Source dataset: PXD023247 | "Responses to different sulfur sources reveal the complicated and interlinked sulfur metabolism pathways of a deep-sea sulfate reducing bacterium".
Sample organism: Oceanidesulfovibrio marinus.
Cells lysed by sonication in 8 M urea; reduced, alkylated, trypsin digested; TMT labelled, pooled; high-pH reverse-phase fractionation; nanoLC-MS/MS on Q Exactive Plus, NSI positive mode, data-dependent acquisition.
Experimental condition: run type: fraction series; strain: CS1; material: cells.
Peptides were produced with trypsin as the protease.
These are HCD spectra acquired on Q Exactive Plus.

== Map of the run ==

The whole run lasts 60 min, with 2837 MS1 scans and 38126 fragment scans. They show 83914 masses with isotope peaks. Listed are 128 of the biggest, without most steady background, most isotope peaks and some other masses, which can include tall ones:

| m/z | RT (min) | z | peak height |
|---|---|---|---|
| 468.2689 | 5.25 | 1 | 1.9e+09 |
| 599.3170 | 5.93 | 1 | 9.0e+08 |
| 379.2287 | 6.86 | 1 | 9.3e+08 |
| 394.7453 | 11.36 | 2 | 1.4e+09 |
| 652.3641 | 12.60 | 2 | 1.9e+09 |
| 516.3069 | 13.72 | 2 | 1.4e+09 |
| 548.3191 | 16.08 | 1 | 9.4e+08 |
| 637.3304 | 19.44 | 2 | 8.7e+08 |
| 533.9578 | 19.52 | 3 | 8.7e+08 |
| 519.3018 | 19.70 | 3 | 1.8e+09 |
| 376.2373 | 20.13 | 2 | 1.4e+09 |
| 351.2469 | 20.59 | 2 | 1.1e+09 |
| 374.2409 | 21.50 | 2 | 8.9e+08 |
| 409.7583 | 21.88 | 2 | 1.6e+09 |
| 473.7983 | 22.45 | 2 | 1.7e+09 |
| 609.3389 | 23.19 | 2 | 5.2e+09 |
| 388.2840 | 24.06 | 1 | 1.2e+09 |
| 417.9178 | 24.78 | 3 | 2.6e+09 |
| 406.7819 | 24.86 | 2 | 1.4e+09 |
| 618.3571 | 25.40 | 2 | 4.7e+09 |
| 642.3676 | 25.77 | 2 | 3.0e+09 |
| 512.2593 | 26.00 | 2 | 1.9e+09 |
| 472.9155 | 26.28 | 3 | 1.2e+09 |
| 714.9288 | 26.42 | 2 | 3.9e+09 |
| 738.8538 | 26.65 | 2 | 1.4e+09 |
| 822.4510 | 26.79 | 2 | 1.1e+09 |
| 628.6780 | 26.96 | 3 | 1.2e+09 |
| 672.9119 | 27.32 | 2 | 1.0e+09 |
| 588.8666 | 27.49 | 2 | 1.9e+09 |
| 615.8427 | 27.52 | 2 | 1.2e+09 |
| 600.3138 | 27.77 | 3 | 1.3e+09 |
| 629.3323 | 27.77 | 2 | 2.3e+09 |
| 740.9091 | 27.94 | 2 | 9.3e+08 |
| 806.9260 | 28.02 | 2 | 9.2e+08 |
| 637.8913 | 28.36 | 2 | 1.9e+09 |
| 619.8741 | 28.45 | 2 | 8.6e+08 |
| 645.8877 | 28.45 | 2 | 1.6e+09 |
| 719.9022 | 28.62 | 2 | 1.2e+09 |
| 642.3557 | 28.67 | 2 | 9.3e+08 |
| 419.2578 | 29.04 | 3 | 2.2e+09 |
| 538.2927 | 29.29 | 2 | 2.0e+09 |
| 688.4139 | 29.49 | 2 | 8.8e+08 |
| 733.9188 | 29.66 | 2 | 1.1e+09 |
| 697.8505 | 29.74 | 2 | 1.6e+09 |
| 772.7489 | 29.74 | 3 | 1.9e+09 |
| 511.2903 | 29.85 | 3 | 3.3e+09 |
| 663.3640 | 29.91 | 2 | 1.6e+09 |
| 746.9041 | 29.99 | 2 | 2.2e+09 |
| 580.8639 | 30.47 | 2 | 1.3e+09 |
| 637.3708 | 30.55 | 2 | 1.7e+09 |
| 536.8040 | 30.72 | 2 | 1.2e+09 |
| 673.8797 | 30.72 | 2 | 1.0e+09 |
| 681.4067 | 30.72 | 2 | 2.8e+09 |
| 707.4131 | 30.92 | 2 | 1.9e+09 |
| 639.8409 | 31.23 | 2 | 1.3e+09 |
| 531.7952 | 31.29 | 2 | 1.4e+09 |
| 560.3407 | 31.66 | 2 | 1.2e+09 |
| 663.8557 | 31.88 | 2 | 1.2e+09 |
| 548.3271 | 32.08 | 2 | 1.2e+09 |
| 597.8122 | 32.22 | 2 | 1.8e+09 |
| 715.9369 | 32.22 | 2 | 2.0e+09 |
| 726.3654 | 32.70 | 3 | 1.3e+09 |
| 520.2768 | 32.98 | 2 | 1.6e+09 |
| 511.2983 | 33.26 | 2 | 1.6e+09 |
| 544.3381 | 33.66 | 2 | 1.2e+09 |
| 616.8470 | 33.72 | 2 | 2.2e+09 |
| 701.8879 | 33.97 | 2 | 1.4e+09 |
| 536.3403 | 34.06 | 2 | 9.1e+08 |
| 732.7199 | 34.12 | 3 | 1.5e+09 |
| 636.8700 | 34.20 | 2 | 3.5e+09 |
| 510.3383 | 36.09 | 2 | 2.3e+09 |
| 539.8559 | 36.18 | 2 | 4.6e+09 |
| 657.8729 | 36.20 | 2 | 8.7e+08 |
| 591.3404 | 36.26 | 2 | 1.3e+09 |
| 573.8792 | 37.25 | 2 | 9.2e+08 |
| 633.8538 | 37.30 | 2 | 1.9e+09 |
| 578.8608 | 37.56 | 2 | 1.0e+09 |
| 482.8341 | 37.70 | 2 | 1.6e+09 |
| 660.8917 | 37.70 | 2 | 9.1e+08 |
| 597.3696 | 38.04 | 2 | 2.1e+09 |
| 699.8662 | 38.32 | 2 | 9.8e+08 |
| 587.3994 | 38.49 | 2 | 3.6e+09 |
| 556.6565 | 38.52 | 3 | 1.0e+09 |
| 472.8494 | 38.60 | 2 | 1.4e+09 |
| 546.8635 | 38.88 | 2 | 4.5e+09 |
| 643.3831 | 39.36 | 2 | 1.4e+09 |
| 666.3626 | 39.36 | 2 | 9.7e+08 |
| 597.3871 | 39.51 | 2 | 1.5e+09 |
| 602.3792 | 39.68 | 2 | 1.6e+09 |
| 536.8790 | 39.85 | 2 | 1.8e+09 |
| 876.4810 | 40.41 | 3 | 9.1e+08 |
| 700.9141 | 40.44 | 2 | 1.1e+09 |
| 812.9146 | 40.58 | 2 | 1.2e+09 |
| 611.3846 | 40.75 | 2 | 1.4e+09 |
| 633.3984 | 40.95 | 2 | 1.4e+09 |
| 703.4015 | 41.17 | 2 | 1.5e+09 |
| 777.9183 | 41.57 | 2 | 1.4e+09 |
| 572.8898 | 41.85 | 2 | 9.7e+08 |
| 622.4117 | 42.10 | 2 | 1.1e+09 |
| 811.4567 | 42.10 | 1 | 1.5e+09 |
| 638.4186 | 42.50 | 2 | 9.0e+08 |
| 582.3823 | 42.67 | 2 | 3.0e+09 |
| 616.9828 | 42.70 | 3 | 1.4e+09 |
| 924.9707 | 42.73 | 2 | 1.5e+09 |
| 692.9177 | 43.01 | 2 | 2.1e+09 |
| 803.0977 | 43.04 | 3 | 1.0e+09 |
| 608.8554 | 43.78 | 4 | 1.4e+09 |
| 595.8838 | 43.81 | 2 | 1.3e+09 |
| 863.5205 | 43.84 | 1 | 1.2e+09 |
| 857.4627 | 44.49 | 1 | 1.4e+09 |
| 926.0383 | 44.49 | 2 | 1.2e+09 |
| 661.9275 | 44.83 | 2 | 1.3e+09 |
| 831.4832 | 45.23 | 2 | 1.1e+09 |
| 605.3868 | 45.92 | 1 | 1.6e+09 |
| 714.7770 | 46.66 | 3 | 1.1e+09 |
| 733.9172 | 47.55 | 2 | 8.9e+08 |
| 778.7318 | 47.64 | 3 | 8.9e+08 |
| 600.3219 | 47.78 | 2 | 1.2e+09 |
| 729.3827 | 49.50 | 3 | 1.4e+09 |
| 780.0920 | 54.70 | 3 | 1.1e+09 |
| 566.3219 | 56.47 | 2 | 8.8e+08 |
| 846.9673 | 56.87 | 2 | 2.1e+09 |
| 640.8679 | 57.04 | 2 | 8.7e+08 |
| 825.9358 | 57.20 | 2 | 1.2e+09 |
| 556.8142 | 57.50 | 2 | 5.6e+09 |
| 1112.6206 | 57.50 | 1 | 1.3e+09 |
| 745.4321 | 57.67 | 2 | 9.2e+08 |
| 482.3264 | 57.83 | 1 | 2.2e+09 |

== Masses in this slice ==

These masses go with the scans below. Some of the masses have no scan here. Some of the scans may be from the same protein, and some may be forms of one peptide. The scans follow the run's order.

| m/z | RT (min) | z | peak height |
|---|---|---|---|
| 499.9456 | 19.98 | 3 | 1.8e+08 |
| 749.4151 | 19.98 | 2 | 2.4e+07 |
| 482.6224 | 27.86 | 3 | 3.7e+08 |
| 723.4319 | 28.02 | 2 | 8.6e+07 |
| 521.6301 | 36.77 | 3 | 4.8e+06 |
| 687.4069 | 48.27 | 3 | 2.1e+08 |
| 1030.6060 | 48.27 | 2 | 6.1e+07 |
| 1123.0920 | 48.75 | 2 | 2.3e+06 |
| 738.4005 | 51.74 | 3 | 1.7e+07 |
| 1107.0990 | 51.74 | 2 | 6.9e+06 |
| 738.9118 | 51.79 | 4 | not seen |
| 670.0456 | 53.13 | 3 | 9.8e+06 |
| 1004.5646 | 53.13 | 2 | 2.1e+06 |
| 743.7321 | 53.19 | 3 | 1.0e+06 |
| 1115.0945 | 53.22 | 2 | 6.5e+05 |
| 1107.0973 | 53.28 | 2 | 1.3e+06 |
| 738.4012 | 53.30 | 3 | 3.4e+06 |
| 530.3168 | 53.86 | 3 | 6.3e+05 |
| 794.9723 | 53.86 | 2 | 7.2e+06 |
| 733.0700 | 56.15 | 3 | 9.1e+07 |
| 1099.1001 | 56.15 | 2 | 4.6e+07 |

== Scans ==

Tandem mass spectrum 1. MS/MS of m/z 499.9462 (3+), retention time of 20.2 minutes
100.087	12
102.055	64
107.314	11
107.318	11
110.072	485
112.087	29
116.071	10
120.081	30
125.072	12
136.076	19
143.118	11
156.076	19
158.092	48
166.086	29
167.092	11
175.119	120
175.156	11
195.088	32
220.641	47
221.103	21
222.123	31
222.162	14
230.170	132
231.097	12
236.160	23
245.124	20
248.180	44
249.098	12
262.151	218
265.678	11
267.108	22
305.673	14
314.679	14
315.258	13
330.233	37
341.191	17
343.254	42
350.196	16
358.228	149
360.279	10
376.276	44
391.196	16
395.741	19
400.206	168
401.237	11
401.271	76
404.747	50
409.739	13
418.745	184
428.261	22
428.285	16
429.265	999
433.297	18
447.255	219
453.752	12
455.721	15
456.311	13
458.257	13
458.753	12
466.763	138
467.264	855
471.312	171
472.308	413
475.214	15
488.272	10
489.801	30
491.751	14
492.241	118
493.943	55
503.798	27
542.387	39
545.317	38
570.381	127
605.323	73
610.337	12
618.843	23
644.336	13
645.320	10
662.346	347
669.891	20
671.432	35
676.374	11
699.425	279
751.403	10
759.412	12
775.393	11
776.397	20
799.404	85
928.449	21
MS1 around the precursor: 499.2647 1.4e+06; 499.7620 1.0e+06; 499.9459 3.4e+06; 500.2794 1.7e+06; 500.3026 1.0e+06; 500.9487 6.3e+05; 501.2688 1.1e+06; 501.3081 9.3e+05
Candidate: [+229.1629]-LQVEHGITESR [very high]
Marked peaks: 102.055 imm E, 110.072 imm H, 112.087 imm R-NH3, 158.092 y1-NH3, 167.092 internal-HG-CO, 175.119 y1, 195.088 internal-HG, 230.170 cleaved tag, 231.097 internal-TE, 245.124 y2-NH3, 249.098 internal-EH-H2O, 262.151 y2, 267.108 internal-EH, 315.258 a1, 343.254 b1, 391.196 y3, 400.206 y7^2, 409.739 b5-H2O^2, 418.745 b5^2, 447.255 b6^2, 455.721 y8-H2O^2, 471.312 b2, 475.214 y4-NH3, 492.241 y4, 493.943 precursor-H2O^3, 503.798 b7^2, 542.387 a3, 545.317 b8-H2O^2, 570.381 b3, 605.323 y5, 618.843 b9^2, 644.336 y6-H2O, 645.320 y6-NH3, 662.346 y6, 671.432 a4, 699.425 b4, 799.404 y7, 928.449 y8

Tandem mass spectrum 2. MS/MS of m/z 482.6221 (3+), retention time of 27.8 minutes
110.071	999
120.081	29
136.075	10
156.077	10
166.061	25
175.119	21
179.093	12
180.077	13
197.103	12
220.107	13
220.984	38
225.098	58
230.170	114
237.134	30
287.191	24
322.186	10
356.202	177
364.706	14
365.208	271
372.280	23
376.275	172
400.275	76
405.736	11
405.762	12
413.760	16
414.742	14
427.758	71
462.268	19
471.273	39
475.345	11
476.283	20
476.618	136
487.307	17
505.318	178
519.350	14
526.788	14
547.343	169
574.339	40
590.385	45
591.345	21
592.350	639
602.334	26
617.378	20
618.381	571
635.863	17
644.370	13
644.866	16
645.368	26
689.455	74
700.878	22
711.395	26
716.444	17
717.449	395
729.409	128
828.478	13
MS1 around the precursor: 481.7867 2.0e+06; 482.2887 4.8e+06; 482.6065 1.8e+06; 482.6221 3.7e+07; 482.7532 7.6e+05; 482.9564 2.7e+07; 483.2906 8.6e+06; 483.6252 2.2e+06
Candidate: [+229.1629]-GIFAVHSEK[+229.1629] [very high]
Marked peaks: 110.071 imm H, 120.081 imm F, 197.103 internal-HS-CO, 225.098 internal-HS, 230.170 cleaved tag, 237.134 internal-VH, 287.191 b1, 356.202 y4-H2O^2, 365.208 y4^2, 372.280 a2, 376.275 y1, 400.275 b2, 405.736 y5-H2O^2, 414.742 y5^2, 427.758 b6^2, 462.268 b7-H2O^2, 471.273 b7^2, 476.618 precursor-H2O^3, 487.307 y2-H2O, 505.318 y2, 519.350 a3, 526.788 b8-H2O^2, 547.343 b3, 574.339 y3-H2O, 590.385 a4, 592.350 y3, 618.381 b4, 689.455 a5, 711.395 y4-H2O, 717.449 b5, 729.409 y4, 828.478 y5

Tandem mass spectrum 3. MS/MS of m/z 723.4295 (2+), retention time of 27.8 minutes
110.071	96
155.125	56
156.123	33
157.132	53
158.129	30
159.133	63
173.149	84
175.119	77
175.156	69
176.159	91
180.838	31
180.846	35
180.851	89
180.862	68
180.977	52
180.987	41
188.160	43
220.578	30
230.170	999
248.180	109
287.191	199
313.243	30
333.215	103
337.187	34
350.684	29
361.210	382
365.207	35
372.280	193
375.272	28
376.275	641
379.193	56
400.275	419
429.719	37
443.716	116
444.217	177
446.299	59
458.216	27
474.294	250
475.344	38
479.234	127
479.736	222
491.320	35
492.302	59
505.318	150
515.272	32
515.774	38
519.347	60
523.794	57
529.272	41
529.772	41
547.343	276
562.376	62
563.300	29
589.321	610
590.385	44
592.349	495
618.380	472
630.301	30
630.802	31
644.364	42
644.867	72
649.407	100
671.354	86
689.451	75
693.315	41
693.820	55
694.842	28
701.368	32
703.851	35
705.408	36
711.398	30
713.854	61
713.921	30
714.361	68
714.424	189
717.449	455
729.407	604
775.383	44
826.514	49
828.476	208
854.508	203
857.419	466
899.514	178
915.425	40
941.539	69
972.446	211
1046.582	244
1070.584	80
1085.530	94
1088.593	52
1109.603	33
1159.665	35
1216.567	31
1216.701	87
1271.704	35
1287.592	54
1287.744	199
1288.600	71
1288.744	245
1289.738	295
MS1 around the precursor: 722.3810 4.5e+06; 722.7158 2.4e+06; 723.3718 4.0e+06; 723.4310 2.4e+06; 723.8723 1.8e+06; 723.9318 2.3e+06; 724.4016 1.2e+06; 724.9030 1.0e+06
The same neutral mass as scan 2, in a different charge state and at about the same time. Recurring here: scan 2's b4, b5, y1, y2, y3, y4, y4^2 and y5.
Candidate: [+229.1629]-GIFAVHSEK[+229.1629] [very high]
Marked peaks: 110.071 imm H, 230.170 cleaved tag, 287.191 b1, 365.207 y4^2, 372.280 a2, 376.275 y1, 400.275 b2, 505.318 y2, 519.347 a3, 523.794 y7^2, 547.343 b3, 590.385 a4, 592.349 y3, 618.380 b4, 689.451 a5, 711.398 y4-H2O, 714.424 precursor-H2O^2, 717.449 b5, 729.407 y4, 826.514 a6, 828.476 y5, 854.508 b6, 899.514 y6, 941.539 b7, 1046.582 y7, 1070.584 b8, 1159.665 y8

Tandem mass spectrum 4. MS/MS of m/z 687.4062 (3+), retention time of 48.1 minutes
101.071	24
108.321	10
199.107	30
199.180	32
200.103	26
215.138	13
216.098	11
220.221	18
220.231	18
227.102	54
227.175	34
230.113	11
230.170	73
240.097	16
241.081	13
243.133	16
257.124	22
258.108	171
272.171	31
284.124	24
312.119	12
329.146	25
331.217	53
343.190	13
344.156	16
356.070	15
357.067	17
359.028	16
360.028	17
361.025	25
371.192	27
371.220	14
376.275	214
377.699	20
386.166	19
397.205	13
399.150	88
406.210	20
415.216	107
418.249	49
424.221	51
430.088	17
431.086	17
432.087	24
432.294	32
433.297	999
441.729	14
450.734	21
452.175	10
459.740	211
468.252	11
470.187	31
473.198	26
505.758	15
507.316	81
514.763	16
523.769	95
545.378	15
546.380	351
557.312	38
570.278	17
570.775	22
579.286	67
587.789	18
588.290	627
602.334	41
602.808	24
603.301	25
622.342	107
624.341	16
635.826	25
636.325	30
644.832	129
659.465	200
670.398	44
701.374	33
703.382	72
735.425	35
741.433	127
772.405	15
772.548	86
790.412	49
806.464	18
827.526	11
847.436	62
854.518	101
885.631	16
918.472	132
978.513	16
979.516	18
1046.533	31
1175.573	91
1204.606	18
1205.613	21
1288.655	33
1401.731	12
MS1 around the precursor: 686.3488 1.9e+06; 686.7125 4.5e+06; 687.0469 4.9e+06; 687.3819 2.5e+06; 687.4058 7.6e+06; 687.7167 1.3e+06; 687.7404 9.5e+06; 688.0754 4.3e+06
Candidate: [+229.1629]-TSPSTSGAQELLLLGK[+229.1629] [very high]
Marked peaks: 101.071 imm Q, 199.180 internal-LL-CO, 200.103 internal-AQ, 215.138 internal-EL-CO, 216.098 internal-SGA, 227.175 internal-LL, 230.113 internal-QE-CO, 230.170 cleaved tag, 240.097 internal-QE-H2O, 243.133 internal-EL, 257.124 internal-GAQ, 258.108 internal-QE, 329.146 internal-AQE, 331.217 b1, 344.156 internal-SGAQ, 371.192 internal-QEL, 376.275 y1, 386.166 internal-GAQE, 418.249 b2, 433.297 y2, 546.380 y3, 602.334 b4, 659.465 y4, 703.382 b5, 772.405 b6-H2O, 772.548 y5, 790.412 b6, 847.436 b7, 885.631 y6, 918.472 b8, 1046.533 b9, 1175.573 b10, 1288.655 b11, 1401.731 b12

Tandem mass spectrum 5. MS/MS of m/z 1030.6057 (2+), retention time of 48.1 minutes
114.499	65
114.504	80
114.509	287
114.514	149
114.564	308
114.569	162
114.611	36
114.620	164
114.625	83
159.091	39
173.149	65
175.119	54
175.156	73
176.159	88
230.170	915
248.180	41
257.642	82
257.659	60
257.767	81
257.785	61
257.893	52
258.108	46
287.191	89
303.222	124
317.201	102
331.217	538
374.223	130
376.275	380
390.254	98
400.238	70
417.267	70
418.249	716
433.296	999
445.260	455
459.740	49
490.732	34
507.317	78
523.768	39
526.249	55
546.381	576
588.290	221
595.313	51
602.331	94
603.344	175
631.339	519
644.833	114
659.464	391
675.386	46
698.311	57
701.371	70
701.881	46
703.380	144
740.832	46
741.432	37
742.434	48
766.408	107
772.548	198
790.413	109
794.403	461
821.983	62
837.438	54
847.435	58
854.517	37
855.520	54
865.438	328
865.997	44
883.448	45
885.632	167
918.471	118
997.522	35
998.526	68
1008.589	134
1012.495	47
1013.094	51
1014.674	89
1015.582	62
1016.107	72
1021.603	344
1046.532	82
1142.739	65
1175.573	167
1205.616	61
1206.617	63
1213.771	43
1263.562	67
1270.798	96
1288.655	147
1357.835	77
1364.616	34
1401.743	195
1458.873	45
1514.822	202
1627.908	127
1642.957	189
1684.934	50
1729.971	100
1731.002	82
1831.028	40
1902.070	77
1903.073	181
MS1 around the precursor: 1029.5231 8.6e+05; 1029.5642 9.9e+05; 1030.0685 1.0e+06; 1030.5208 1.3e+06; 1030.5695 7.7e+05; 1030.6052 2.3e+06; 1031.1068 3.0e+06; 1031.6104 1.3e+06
Same neutral mass as scan 4, in a different charge state and at about the same time. The peaks in common include scan 4's b11, b12, y1, y2, y3, y4, y5 and y6.
Candidate: [+229.1629]-TSPSTSGAQELLLLGK[+229.1629] [very high]
Marked peaks: 230.170 cleaved tag, 258.108 internal-QE, 303.222 a1, 331.217 b1, 376.275 y1, 390.254 a2, 400.238 b2-H2O, 418.249 b2, 433.296 y2, 546.381 y3, 602.331 b4, 659.464 y4, 675.386 a5, 703.380 b5, 772.548 y5, 790.413 b6, 821.983 y14^2, 847.435 b7, 885.632 y6, 918.471 b8, 1014.674 y7, 1021.603 precursor-H2O^2, 1046.532 b9, 1142.739 y8, 1175.573 b10, 1213.771 y9, 1270.798 y10, 1288.655 b11, 1357.835 y11, 1401.743 b12, 1458.873 y12, 1514.822 b13, 1627.908 b14, 1642.957 y14, 1684.934 b15

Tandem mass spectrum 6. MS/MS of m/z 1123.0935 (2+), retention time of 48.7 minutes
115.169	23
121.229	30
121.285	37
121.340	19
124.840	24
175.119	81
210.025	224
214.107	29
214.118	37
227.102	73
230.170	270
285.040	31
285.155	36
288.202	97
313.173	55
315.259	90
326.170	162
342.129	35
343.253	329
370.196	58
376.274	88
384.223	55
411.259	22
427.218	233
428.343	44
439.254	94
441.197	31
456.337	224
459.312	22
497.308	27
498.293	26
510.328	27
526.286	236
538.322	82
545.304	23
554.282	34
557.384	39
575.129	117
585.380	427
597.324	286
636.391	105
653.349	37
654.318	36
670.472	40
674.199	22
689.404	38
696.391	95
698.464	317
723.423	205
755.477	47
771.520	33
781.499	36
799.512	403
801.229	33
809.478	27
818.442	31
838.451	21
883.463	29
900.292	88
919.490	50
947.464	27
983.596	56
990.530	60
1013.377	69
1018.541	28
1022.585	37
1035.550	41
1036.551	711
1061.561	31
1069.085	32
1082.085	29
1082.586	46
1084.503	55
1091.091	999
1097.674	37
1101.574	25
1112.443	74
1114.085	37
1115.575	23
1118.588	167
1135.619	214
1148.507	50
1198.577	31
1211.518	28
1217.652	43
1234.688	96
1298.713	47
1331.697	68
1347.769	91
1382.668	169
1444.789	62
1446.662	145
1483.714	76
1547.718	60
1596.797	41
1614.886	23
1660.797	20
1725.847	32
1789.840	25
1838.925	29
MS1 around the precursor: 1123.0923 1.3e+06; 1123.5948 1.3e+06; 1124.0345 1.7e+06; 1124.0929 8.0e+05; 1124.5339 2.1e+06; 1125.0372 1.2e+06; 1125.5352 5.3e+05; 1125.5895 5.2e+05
Candidate: [+229.1629]-LIEITPSPW[+31.9898]PGM[+15.9949]TQELR [moderate]; alternatively [+229.1629]-LIEITPSPW[+31.9898]P[+15.9949]GMTQELR [very low]
These differ only in where the modification sits.
Marked peaks for the first candidate: 175.119 y1, 230.170 cleaved tag, 288.202 y2, 315.259 a1, 343.253 b1, 428.343 a2, 456.337 b2, 545.304 y4, 557.384 a3, 585.380 b3, 670.472 a4, 698.464 b4, 771.520 a5, 781.499 b5-H2O, 799.512 b5, 883.463 y8-CH4SO, 947.464 y8, 983.596 b7, 1091.091 precursor-CH4SO^2, 1114.085 precursor-H2O^2, 1148.507 y9-NH3, 1198.577 y10-CH4SO, 1298.713 b9, 1382.668 y12-CH4SO, 1446.662 y12, 1483.714 y13-CH4SO, 1547.718 y13, 1596.797 y14-CH4SO, 1660.797 y14, 1725.847 y15-CH4SO, 1789.840 y15, 1838.925 y16-CH4SO

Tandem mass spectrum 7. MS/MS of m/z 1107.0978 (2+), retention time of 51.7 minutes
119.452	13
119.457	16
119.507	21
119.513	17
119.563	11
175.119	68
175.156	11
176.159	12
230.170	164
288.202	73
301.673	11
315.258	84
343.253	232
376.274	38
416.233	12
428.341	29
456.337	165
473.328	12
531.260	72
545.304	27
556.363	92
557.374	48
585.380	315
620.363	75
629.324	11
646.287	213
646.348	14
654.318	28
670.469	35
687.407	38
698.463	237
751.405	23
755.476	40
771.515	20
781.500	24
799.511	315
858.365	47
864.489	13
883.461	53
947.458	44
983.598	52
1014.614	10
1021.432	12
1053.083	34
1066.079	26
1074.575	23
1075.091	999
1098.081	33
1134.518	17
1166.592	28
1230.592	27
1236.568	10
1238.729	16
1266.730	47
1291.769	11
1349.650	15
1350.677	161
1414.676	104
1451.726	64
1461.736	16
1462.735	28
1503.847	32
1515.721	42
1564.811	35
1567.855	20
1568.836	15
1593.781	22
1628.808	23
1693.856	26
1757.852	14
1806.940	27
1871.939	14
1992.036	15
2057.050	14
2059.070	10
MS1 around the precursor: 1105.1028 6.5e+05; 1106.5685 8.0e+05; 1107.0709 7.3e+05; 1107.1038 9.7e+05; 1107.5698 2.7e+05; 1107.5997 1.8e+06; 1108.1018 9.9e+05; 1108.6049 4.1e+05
Candidate: [+229.1629]-LIEITPSPWPGM[+15.9949]TQELR [very high]
Marked peaks: 175.119 y1, 230.170 cleaved tag, 288.202 y2, 315.258 a1, 343.253 b1, 428.341 a2, 456.337 b2, 545.304 y4, 585.380 b3, 629.324 y5-NH3, 646.348 y5, 670.469 a4, 698.463 b4, 771.515 a5, 781.500 b5-H2O, 799.511 b5, 883.461 y8-CH4SO, 947.458 y8, 983.598 b7, 1075.091 precursor-CH4SO^2, 1098.081 precursor-H2O^2, 1166.592 y10-CH4SO, 1230.592 y10, 1238.729 a9, 1266.730 b9, 1350.677 y12-CH4SO, 1414.676 y12, 1451.726 y13-CH4SO, 1503.847 b12-CH4SO, 1515.721 y13, 1564.811 y14-CH4SO, 1628.808 y14, 1693.856 y15-CH4SO, 1757.852 y15, 1806.940 y16-CH4SO

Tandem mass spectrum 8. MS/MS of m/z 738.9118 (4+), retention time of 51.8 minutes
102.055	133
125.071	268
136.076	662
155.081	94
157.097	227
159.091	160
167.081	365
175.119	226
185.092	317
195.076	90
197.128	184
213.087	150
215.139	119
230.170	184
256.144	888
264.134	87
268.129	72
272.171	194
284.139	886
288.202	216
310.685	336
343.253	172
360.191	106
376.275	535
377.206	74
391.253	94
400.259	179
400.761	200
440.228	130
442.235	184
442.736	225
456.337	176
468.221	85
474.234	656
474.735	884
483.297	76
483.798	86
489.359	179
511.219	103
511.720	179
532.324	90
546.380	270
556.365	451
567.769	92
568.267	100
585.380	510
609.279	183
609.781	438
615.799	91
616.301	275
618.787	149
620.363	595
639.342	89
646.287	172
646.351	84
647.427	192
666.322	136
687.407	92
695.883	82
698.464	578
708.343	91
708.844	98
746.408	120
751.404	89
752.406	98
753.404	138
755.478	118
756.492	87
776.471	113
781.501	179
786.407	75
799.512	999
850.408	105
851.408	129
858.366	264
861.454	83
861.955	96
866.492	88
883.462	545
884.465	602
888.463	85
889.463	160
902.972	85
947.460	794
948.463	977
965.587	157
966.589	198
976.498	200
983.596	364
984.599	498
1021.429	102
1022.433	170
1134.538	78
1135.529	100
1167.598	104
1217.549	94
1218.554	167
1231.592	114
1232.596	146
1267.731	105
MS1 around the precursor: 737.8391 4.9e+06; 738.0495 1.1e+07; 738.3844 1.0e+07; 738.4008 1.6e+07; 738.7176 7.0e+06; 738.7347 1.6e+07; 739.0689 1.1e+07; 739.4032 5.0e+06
Candidate: [+229.1629]-NHQK[+229.1629]LIEITPSPWPGM[+15.9949]TQELR with an M+3 precursor [low]
Marked peaks: 102.055 imm E, 159.091 imm W, 175.119 y1, 230.170 cleaved tag, 288.202 y2, 442.235 y8-CH4SO^2, 442.736 y8-CH4SO^2+i, 474.234 y8^2, 474.735 y8^2+i, 483.798 b4^2, 615.799 y10^2, 616.301 y10^2+i, 646.351 y5, 786.407 y7-CH4SO, 850.408 y7, 851.408 y7+i, 883.462 y8-CH4SO, 884.465 y8-CH4SO+i, 947.460 y8, 948.463 y8+i, 966.589 b4

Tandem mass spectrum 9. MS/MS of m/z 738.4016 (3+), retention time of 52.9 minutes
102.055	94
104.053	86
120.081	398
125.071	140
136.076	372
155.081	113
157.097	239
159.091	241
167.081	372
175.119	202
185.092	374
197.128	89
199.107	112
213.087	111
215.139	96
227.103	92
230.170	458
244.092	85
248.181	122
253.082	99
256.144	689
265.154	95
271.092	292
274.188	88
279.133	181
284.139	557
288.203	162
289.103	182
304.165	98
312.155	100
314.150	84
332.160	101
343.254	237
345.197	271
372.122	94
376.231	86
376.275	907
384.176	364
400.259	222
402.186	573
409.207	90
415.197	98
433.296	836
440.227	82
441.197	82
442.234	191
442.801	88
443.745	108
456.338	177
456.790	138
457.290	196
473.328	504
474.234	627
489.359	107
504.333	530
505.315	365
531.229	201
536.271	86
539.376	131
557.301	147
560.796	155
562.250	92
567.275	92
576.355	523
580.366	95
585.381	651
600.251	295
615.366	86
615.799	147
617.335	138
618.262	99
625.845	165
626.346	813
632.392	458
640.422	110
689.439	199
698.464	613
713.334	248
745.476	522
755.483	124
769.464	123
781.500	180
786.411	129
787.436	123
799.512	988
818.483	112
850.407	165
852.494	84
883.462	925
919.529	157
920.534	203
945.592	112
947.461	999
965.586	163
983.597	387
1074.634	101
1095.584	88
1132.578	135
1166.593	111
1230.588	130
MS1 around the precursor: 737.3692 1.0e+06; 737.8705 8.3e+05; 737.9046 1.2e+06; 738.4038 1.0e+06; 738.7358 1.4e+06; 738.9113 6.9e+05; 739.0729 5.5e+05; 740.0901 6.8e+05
Same neutral mass as scan 7, at another charge. Shared peaks include that scan's b3, b4, b5, b7, y1, y2, y8 and y10.
Candidate: [+229.1629]-LIEITPSPWPGM[+15.9949]TQELR [very high]
Marked peaks: 102.055 imm E, 104.053 imm M, 159.091 imm W, 175.119 y1, 230.170 cleaved tag, 288.203 y2, 343.254 b1, 442.234 y8-CH4SO^2, 456.338 b2, 474.234 y8^2, 567.275 y9^2, 585.381 b3, 615.799 y10^2, 698.464 b4, 781.500 b5-H2O, 786.411 y7-CH4SO, 799.512 b5, 850.407 y7, 883.462 y8-CH4SO, 947.461 y8, 965.586 b7-H2O, 983.597 b7, 1166.593 y10-CH4SO, 1230.588 y10

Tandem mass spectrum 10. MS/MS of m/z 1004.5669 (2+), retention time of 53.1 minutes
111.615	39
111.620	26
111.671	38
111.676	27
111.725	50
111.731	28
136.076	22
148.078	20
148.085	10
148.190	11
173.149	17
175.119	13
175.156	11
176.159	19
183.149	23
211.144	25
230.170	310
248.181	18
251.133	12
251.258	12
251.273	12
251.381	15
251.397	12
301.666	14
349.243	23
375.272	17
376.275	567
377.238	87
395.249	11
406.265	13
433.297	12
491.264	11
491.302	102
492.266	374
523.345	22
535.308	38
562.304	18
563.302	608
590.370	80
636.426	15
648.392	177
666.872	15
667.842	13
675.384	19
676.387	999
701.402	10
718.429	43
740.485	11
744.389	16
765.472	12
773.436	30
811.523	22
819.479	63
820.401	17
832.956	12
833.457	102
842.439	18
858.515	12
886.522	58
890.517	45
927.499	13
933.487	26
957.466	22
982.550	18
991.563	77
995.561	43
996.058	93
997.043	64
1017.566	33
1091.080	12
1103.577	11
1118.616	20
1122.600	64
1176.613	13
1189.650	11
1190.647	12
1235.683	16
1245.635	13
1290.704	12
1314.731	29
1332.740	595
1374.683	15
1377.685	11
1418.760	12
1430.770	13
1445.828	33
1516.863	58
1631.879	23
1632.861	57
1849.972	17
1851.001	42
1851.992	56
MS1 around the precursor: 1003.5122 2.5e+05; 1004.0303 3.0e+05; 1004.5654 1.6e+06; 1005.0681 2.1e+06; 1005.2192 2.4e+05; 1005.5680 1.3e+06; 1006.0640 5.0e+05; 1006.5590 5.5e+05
Candidate: [+229.1629]-FDAIPIMTATQVDK[+229.1629] [very high]
Marked peaks: 183.149 internal-IP-CO, 211.144 internal-IP, 230.170 cleaved tag, 349.243 a1, 376.275 y1, 377.238 b1, 491.302 y2, 492.266 b2, 535.308 a3, 563.302 b3, 590.370 y3, 648.392 a4, 666.872 y10^2, 676.387 b4, 701.402 y4-NH3, 718.429 y4, 773.436 b5, 819.479 y5, 886.522 b6, 890.517 y6, 991.563 y7, 995.561 precursor-H2O^2, 996.058 precursor-NH3^2, 1017.566 b7, 1118.616 b8, 1122.600 y8, 1189.650 b9, 1190.647 b9+i, 1235.683 y9, 1290.704 b10, 1314.731 y10-H2O, 1332.740 y10, 1418.760 b11, 1445.828 y11, 1516.863 y12, 1631.879 y13, 1632.861 b13

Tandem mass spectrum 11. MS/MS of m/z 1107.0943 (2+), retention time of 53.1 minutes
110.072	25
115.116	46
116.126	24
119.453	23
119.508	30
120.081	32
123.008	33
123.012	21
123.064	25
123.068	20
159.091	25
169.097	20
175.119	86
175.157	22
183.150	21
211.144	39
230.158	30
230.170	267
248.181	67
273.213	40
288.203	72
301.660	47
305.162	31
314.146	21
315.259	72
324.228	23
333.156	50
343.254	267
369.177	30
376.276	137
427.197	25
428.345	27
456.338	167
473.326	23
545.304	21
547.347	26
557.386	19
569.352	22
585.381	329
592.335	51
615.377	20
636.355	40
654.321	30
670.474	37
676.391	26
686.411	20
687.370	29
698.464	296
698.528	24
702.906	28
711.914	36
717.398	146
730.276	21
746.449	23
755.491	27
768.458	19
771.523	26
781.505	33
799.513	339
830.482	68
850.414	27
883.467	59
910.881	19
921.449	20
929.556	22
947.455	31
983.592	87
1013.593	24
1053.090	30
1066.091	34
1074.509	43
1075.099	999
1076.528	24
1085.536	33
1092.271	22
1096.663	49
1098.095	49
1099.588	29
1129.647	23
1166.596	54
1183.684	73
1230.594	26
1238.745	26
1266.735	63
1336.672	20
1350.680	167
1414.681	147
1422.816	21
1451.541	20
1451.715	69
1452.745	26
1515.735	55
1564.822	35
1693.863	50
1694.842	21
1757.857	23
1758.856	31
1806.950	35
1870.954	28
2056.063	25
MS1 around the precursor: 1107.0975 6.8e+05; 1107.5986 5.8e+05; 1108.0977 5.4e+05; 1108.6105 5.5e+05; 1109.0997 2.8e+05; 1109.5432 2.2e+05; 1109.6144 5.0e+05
The same precursor as scan 7. Shared peaks include that scan's y1, y2, y4, y8, y10, y12, y13 and y15.
Candidate: [+229.1629]-LIEITPSPWPGM[+15.9949]TQELR [very high]
Marked peaks: 159.091 imm W, 175.119 y1, 230.170 cleaved tag, 288.203 y2, 315.259 a1, 343.254 b1, 428.345 a2, 456.338 b2, 545.304 y4, 557.386 a3, 585.381 b3, 670.474 a4, 698.464 b4, 771.523 a5, 781.505 b5-H2O, 799.513 b5, 850.414 y7, 883.467 y8-CH4SO, 947.455 y8, 983.592 b7, 1075.099 precursor-CH4SO^2, 1098.095 precursor-H2O^2, 1166.596 y10-CH4SO, 1230.594 y10, 1266.735 b9, 1350.680 y12-CH4SO, 1414.681 y12, 1515.735 y13, 1564.822 y14-CH4SO, 1693.863 y15-CH4SO, 1757.857 y15, 1758.856 y15+i, 1806.950 y16-CH4SO, 1870.954 y16

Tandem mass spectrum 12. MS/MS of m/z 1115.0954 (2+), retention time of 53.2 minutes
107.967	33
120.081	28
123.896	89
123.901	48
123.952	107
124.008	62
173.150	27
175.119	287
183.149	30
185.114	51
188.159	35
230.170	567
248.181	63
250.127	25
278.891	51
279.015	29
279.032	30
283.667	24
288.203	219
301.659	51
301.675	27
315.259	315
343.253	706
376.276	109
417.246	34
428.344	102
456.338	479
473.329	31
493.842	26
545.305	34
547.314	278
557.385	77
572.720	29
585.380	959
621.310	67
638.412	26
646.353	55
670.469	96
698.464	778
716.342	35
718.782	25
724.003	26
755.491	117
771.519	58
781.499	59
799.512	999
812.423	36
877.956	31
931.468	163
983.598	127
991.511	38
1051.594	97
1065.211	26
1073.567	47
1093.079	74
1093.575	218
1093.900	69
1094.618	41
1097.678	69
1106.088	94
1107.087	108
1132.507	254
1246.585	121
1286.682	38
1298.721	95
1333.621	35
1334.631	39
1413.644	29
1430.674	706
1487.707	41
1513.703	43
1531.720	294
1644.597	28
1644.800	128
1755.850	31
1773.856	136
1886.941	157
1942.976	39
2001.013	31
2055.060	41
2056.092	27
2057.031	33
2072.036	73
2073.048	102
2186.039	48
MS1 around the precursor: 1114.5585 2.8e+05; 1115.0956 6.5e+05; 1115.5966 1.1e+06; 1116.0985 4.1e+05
Compared with scan 9, the neutral mass is about 15.99 Da heavier. The peaks in common include that scan's b1, b2, b3, b4, b5, b7, y1 and y2. Shifted by that mass: that scan's y10 to 1246.585.
Candidate: [+229.1629]-LIEITPSPW[+31.9898]PGMTQELR [high]
Marked peaks: 175.119 y1, 230.170 cleaved tag, 288.203 y2, 315.259 a1, 343.253 b1, 417.246 y3, 428.344 a2, 456.338 b2, 545.305 y4, 557.385 a3, 585.380 b3, 646.353 y5, 670.469 a4, 698.464 b4, 771.519 a5, 781.499 b5-H2O, 799.512 b5, 931.468 y8, 983.598 b7, 1106.088 precursor-H2O^2, 1132.507 y9-NH3, 1246.585 y10, 1298.721 b9, 1333.621 y11, 1334.631 y11+i, 1413.644 y12-NH3, 1430.674 y12, 1513.703 y13-H2O, 1531.720 y13, 1644.800 y14, 1755.850 y15-H2O, 1773.856 y15, 1886.941 y16, 2055.060 b16

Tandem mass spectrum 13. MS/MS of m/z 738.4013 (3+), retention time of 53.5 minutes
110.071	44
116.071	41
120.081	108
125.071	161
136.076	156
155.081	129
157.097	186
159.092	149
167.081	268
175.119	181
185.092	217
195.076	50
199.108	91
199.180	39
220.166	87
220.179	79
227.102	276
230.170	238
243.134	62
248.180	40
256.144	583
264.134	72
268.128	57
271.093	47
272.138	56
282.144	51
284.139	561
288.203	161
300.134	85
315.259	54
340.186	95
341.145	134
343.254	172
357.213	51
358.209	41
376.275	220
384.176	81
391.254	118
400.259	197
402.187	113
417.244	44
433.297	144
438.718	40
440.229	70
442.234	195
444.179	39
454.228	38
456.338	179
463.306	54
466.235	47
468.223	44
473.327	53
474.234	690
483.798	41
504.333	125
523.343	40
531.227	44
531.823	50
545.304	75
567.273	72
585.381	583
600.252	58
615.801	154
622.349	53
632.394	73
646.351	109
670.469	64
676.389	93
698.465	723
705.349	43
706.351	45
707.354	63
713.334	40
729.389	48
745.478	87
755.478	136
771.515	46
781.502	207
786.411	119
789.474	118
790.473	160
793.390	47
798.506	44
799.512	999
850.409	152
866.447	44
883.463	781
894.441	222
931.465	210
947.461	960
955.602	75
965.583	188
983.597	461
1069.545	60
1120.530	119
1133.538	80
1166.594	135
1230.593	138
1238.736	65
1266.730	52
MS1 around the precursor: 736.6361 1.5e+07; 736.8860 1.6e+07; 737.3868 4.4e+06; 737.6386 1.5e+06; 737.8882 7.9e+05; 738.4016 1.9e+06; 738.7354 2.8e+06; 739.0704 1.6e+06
Same precursor as scan 9. Shared peaks include that scan's y1, y2, y7, y8, y8^2, y9^2, y10 and y10^2.
Candidate: [+229.1629]-LIEITPSPWPGM[+15.9949]TQELR [very high]
Marked peaks: 155.081 internal-PG, 157.097 internal-PS-CO, 159.092 imm W, 167.081 internal-PS-H2O, 175.119 y1, 185.092 internal-PS, 199.108 internal-TP, 230.170 cleaved tag, 243.134 internal-IE, 256.144 internal-PW-CO, 264.134 internal-PSP-H2O, 282.144 internal-PSP, 284.139 internal-PW, 288.203 y2, 315.259 a1, 343.254 b1, 417.244 y3, 442.234 y8-CH4SO^2, 456.338 b2, 468.223 internal-PSPW, 474.234 y8^2, 545.304 y4, 567.273 y9^2, 585.381 b3, 615.801 y10^2, 646.351 y5, 670.469 a4, 698.465 b4, 729.389 y6-CH4SO, 771.515 a5, 781.502 b5-H2O, 786.411 y7-CH4SO, 793.390 y6, 799.512 b5, 850.409 y7, 883.463 y8-CH4SO, 947.461 y8, 955.602 a7, 965.583 b7-H2O, 983.597 b7, 1069.545 y9-CH4SO, 1133.538 y9, 1166.594 y10-CH4SO, 1230.593 y10, 1238.736 a9, 1266.730 b9

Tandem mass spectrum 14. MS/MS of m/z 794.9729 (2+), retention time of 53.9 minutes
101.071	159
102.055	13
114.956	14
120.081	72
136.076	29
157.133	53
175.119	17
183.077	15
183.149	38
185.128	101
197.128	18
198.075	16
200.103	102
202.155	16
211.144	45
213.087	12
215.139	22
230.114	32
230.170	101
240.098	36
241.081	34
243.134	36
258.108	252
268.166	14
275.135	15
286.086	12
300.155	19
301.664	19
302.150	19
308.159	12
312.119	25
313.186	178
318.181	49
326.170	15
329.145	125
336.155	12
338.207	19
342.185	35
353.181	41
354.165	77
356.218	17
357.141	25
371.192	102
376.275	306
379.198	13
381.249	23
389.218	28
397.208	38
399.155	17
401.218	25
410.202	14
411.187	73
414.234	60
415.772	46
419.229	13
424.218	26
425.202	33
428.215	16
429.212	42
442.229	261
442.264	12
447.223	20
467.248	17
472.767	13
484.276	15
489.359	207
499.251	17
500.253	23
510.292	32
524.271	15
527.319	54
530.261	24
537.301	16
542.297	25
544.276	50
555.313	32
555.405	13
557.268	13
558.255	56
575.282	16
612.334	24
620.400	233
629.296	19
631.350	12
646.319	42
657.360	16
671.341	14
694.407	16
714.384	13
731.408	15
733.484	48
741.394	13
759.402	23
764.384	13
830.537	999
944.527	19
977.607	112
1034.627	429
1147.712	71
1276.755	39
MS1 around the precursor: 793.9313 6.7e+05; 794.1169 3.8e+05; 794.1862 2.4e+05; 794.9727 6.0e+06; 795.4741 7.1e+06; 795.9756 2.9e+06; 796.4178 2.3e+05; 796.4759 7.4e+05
Candidate: LAQEIGFPIMLK[+229.1629] [very high]
Marked peaks: 101.071 imm Q, 102.055 imm E, 120.081 imm F, 157.133 a2, 183.149 internal-PI-CO, 185.128 b2, 200.103 internal-AQ, 211.144 internal-PI, 215.139 internal-EI-CO, 230.114 internal-QE-CO, 230.170 cleaved tag, 240.098 internal-QE-H2O, 243.134 internal-EI, 258.108 internal-QE, 300.155 internal-EIG, 302.150 internal-GFP, 313.186 b3, 318.181 internal-IGF, 329.145 internal-AQE, 342.185 internal-PIM, 353.181 internal-QEI-H2O, 371.192 internal-QEI, 376.275 y1, 414.234 a4, 424.218 b4-H2O, 425.202 b4-NH3, 428.215 internal-QEIG, 442.229 b4, 447.223 internal-EIGF, 489.359 y2, 527.319 a5, 537.301 b5-H2O, 555.313 b5, 612.334 b6, 620.400 y3, 731.408 a7, 733.484 y4, 741.394 b7-H2O, 759.402 b7, 830.537 y5, 977.607 y6, 1034.627 y7, 1147.712 y8, 1276.755 y9

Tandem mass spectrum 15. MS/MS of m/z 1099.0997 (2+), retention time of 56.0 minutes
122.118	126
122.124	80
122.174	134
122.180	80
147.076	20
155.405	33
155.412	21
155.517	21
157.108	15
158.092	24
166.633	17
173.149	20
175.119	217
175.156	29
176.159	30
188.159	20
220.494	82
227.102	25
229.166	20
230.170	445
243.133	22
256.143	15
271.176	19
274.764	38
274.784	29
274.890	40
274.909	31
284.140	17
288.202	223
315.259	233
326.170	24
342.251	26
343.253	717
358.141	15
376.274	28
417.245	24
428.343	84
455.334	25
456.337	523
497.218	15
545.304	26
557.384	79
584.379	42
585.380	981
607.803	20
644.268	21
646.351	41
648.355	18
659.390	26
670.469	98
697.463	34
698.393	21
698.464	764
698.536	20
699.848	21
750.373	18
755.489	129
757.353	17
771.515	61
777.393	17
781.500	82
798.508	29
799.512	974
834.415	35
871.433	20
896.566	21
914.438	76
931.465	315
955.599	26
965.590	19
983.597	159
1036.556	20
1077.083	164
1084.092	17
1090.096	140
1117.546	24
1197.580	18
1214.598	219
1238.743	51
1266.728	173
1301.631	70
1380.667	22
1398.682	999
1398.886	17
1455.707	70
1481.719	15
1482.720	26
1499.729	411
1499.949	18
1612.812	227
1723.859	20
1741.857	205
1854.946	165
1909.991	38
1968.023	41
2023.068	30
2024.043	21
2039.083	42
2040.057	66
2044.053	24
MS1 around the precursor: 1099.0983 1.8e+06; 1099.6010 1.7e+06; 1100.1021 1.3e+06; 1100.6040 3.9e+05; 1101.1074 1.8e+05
Compared with scan 11, the neutral mass is about 15.99 Da lighter. The peaks in common include scan 11's b3, b4, b5, b7, b9, y1, y2 and y4. Moved by the same mass: that scan's y7 to 834.415, y8 to 931.465, y10 to 1214.598, y12 to 1398.682, y13 to 1499.729.
Candidate: [+229.1629]-LIEITPSPWPGMTQELR [very high]
Marked peaks: 157.108 y1-H2O, 158.092 y1-NH3, 175.119 y1, 230.170 cleaved tag, 243.133 internal-IE, 256.143 internal-PW-CO, 271.176 y2-NH3, 284.140 internal-PW, 288.202 y2, 315.259 a1, 343.253 b1, 417.245 y3, 428.343 a2, 456.337 b2, 545.304 y4, 557.384 a3, 585.380 b3, 607.803 y10^2, 644.268 internal-PGMTQE, 646.351 y5, 670.469 a4, 698.464 b4, 699.848 y12^2, 750.373 y13^2, 771.515 a5, 777.393 y6, 781.500 b5-H2O, 799.512 b5, 834.415 y7, 871.433 y15^2, 896.566 b6, 914.438 y8-NH3, 931.465 y8, 955.599 a7, 965.590 b7-H2O, 983.597 b7, 1090.096 precursor-H2O^2, 1117.546 y9, 1197.580 y10-NH3, 1214.598 y10, 1266.728 b9, 1301.631 y11, 1380.667 y12-H2O, 1398.682 y12, 1481.719 y13-H2O, 1482.720 y13-H2O+i, 1499.729 y13, 1612.812 y14, 1723.859 y15-H2O, 1741.857 y15, 1854.946 y16, 1909.991 b15, 2023.068 b16

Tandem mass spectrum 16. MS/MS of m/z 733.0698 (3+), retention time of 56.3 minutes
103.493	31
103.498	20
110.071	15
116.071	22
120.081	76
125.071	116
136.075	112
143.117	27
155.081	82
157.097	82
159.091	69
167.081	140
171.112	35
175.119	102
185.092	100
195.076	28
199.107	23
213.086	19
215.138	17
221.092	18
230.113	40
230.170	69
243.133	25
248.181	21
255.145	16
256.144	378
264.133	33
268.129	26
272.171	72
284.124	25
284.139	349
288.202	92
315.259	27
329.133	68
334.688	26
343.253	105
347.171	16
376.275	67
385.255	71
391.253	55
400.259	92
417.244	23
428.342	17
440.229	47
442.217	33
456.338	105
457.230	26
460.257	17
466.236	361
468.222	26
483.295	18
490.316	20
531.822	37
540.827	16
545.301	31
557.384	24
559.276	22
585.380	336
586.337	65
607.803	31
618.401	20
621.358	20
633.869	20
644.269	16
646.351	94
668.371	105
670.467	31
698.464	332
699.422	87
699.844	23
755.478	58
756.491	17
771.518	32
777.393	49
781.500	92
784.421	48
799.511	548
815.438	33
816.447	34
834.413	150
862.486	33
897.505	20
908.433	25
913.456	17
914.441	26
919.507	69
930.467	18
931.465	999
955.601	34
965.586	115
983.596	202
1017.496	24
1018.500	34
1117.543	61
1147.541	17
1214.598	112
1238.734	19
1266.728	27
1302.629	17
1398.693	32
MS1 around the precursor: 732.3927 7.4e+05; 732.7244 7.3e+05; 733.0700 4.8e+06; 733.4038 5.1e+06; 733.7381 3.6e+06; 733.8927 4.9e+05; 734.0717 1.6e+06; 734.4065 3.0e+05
Same neutral mass as scan 15, at another charge and at about the same time. The peaks in common include scan 15's y6, y7, y8, y9, y10, y10^2, y12 and y12^2.
Candidate: [+229.1629]-LIEITPSPWPGMTQELR [very high]
Marked peaks: 155.081 internal-PG, 157.097 internal-PS-CO, 159.091 imm W, 167.081 internal-PS-H2O, 171.112 internal-TP-CO, 175.119 y1, 185.092 internal-PS, 199.107 internal-TP, 215.138 internal-IT, 230.113 internal-TQ, 230.170 cleaved tag, 243.133 internal-IE, 256.144 internal-PW-CO, 284.139 internal-PW, 288.202 y2, 315.259 a1, 343.253 b1, 417.244 y3, 428.342 a2, 456.338 b2, 457.230 y8-H2O^2, 466.236 y8^2, 468.222 internal-PSPW, 545.301 y4, 557.384 a3, 559.276 y9^2, 585.380 b3, 607.803 y10^2, 644.269 internal-PGMTQE, 646.351 y5, 670.467 a4, 698.464 b4, 699.844 y12^2, 771.518 a5, 777.393 y6, 781.500 b5-H2O, 799.511 b5, 834.413 y7, 913.456 y8-H2O, 914.441 y8-NH3, 931.465 y8, 955.601 a7, 965.586 b7-H2O, 983.596 b7, 1117.543 y9, 1214.598 y10, 1238.734 a9, 1266.728 b9, 1398.693 y12

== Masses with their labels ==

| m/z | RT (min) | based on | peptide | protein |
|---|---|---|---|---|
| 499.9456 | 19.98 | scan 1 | [+229.1629]-LQVEHGITESR | pyruvate carboxylase (A0ABX6NCB6) |
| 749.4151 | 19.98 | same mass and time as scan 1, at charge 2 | [+229.1629]-LQVEHGITESR | pyruvate carboxylase (A0ABX6NCB6) |
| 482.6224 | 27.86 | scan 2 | [+229.1629]-GIFAVHSEK[+229.1629] | pyruvate carboxylase (A0ABX6NCB6) |
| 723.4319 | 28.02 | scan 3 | [+229.1629]-GIFAVHSEK[+229.1629] | pyruvate carboxylase (A0ABX6NCB6) |
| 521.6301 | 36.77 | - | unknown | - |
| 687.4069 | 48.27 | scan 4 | [+229.1629]-TSPSTSGAQELLLLGK[+229.1629] | pyruvate carboxylase (A0ABX6NCB6) |
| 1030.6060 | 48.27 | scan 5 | [+229.1629]-TSPSTSGAQELLLLGK[+229.1629] | pyruvate carboxylase (A0ABX6NCB6) |
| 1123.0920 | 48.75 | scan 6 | [+229.1629]-LIEITPSPW[+31.9898]PGM[+15.9949]TQELR (site uncertain) | pyruvate carboxylase (A0ABX6NCB6) |
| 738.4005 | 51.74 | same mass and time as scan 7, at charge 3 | [+229.1629]-LIEITPSPWPGM[+15.9949]TQELR | pyruvate carboxylase (A0ABX6NCB6) |
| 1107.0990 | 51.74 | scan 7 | [+229.1629]-LIEITPSPWPGM[+15.9949]TQELR | pyruvate carboxylase (A0ABX6NCB6) |
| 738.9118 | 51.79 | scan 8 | [+229.1629]-NHQK[+229.1629]LIEITPSPWPGM[+15.9949]TQELR with an M+3 precursor (uncertain) | pyruvate carboxylase (A0ABX6NCB6), if the peptide is right |
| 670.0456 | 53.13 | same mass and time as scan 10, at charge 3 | [+229.1629]-FDAIPIMTATQVDK[+229.1629] | pyruvate carboxylase (A0ABX6NCB6) |
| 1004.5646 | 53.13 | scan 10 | [+229.1629]-FDAIPIMTATQVDK[+229.1629] | pyruvate carboxylase (A0ABX6NCB6) |
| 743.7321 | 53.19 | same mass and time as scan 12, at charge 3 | [+229.1629]-LIEITPSPW[+31.9898]PGMTQELR | pyruvate carboxylase (A0ABX6NCB6) |
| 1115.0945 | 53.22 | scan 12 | [+229.1629]-LIEITPSPW[+31.9898]PGMTQELR | pyruvate carboxylase (A0ABX6NCB6) |
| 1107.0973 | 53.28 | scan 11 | [+229.1629]-LIEITPSPWPGM[+15.9949]TQELR | pyruvate carboxylase (A0ABX6NCB6) |
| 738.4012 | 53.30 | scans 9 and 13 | [+229.1629]-LIEITPSPWPGM[+15.9949]TQELR | pyruvate carboxylase (A0ABX6NCB6) |
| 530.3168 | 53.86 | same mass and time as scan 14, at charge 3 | LAQEIGFPIMLK[+229.1629] | pyruvate carboxylase (A0ABX6NCB6) |
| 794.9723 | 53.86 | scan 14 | LAQEIGFPIMLK[+229.1629] | pyruvate carboxylase (A0ABX6NCB6) |
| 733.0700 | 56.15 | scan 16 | [+229.1629]-LIEITPSPWPGMTQELR | pyruvate carboxylase (A0ABX6NCB6) |
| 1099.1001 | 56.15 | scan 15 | [+229.1629]-LIEITPSPWPGMTQELR | pyruvate carboxylase (A0ABX6NCB6) |

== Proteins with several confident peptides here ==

- Scans 1, 2, 3, 4, 5, 6, 7, 9, 10, 11, 12, 13, 14, 15 and 16: 6 peptides of pyruvate carboxylase (E8L03_04525, A0ABX6NCB6). These scans cover residues 38-67, 158-169, 178-186, 249-265 and 306-316 of its 1234 residues. Scan 8 may belong here too.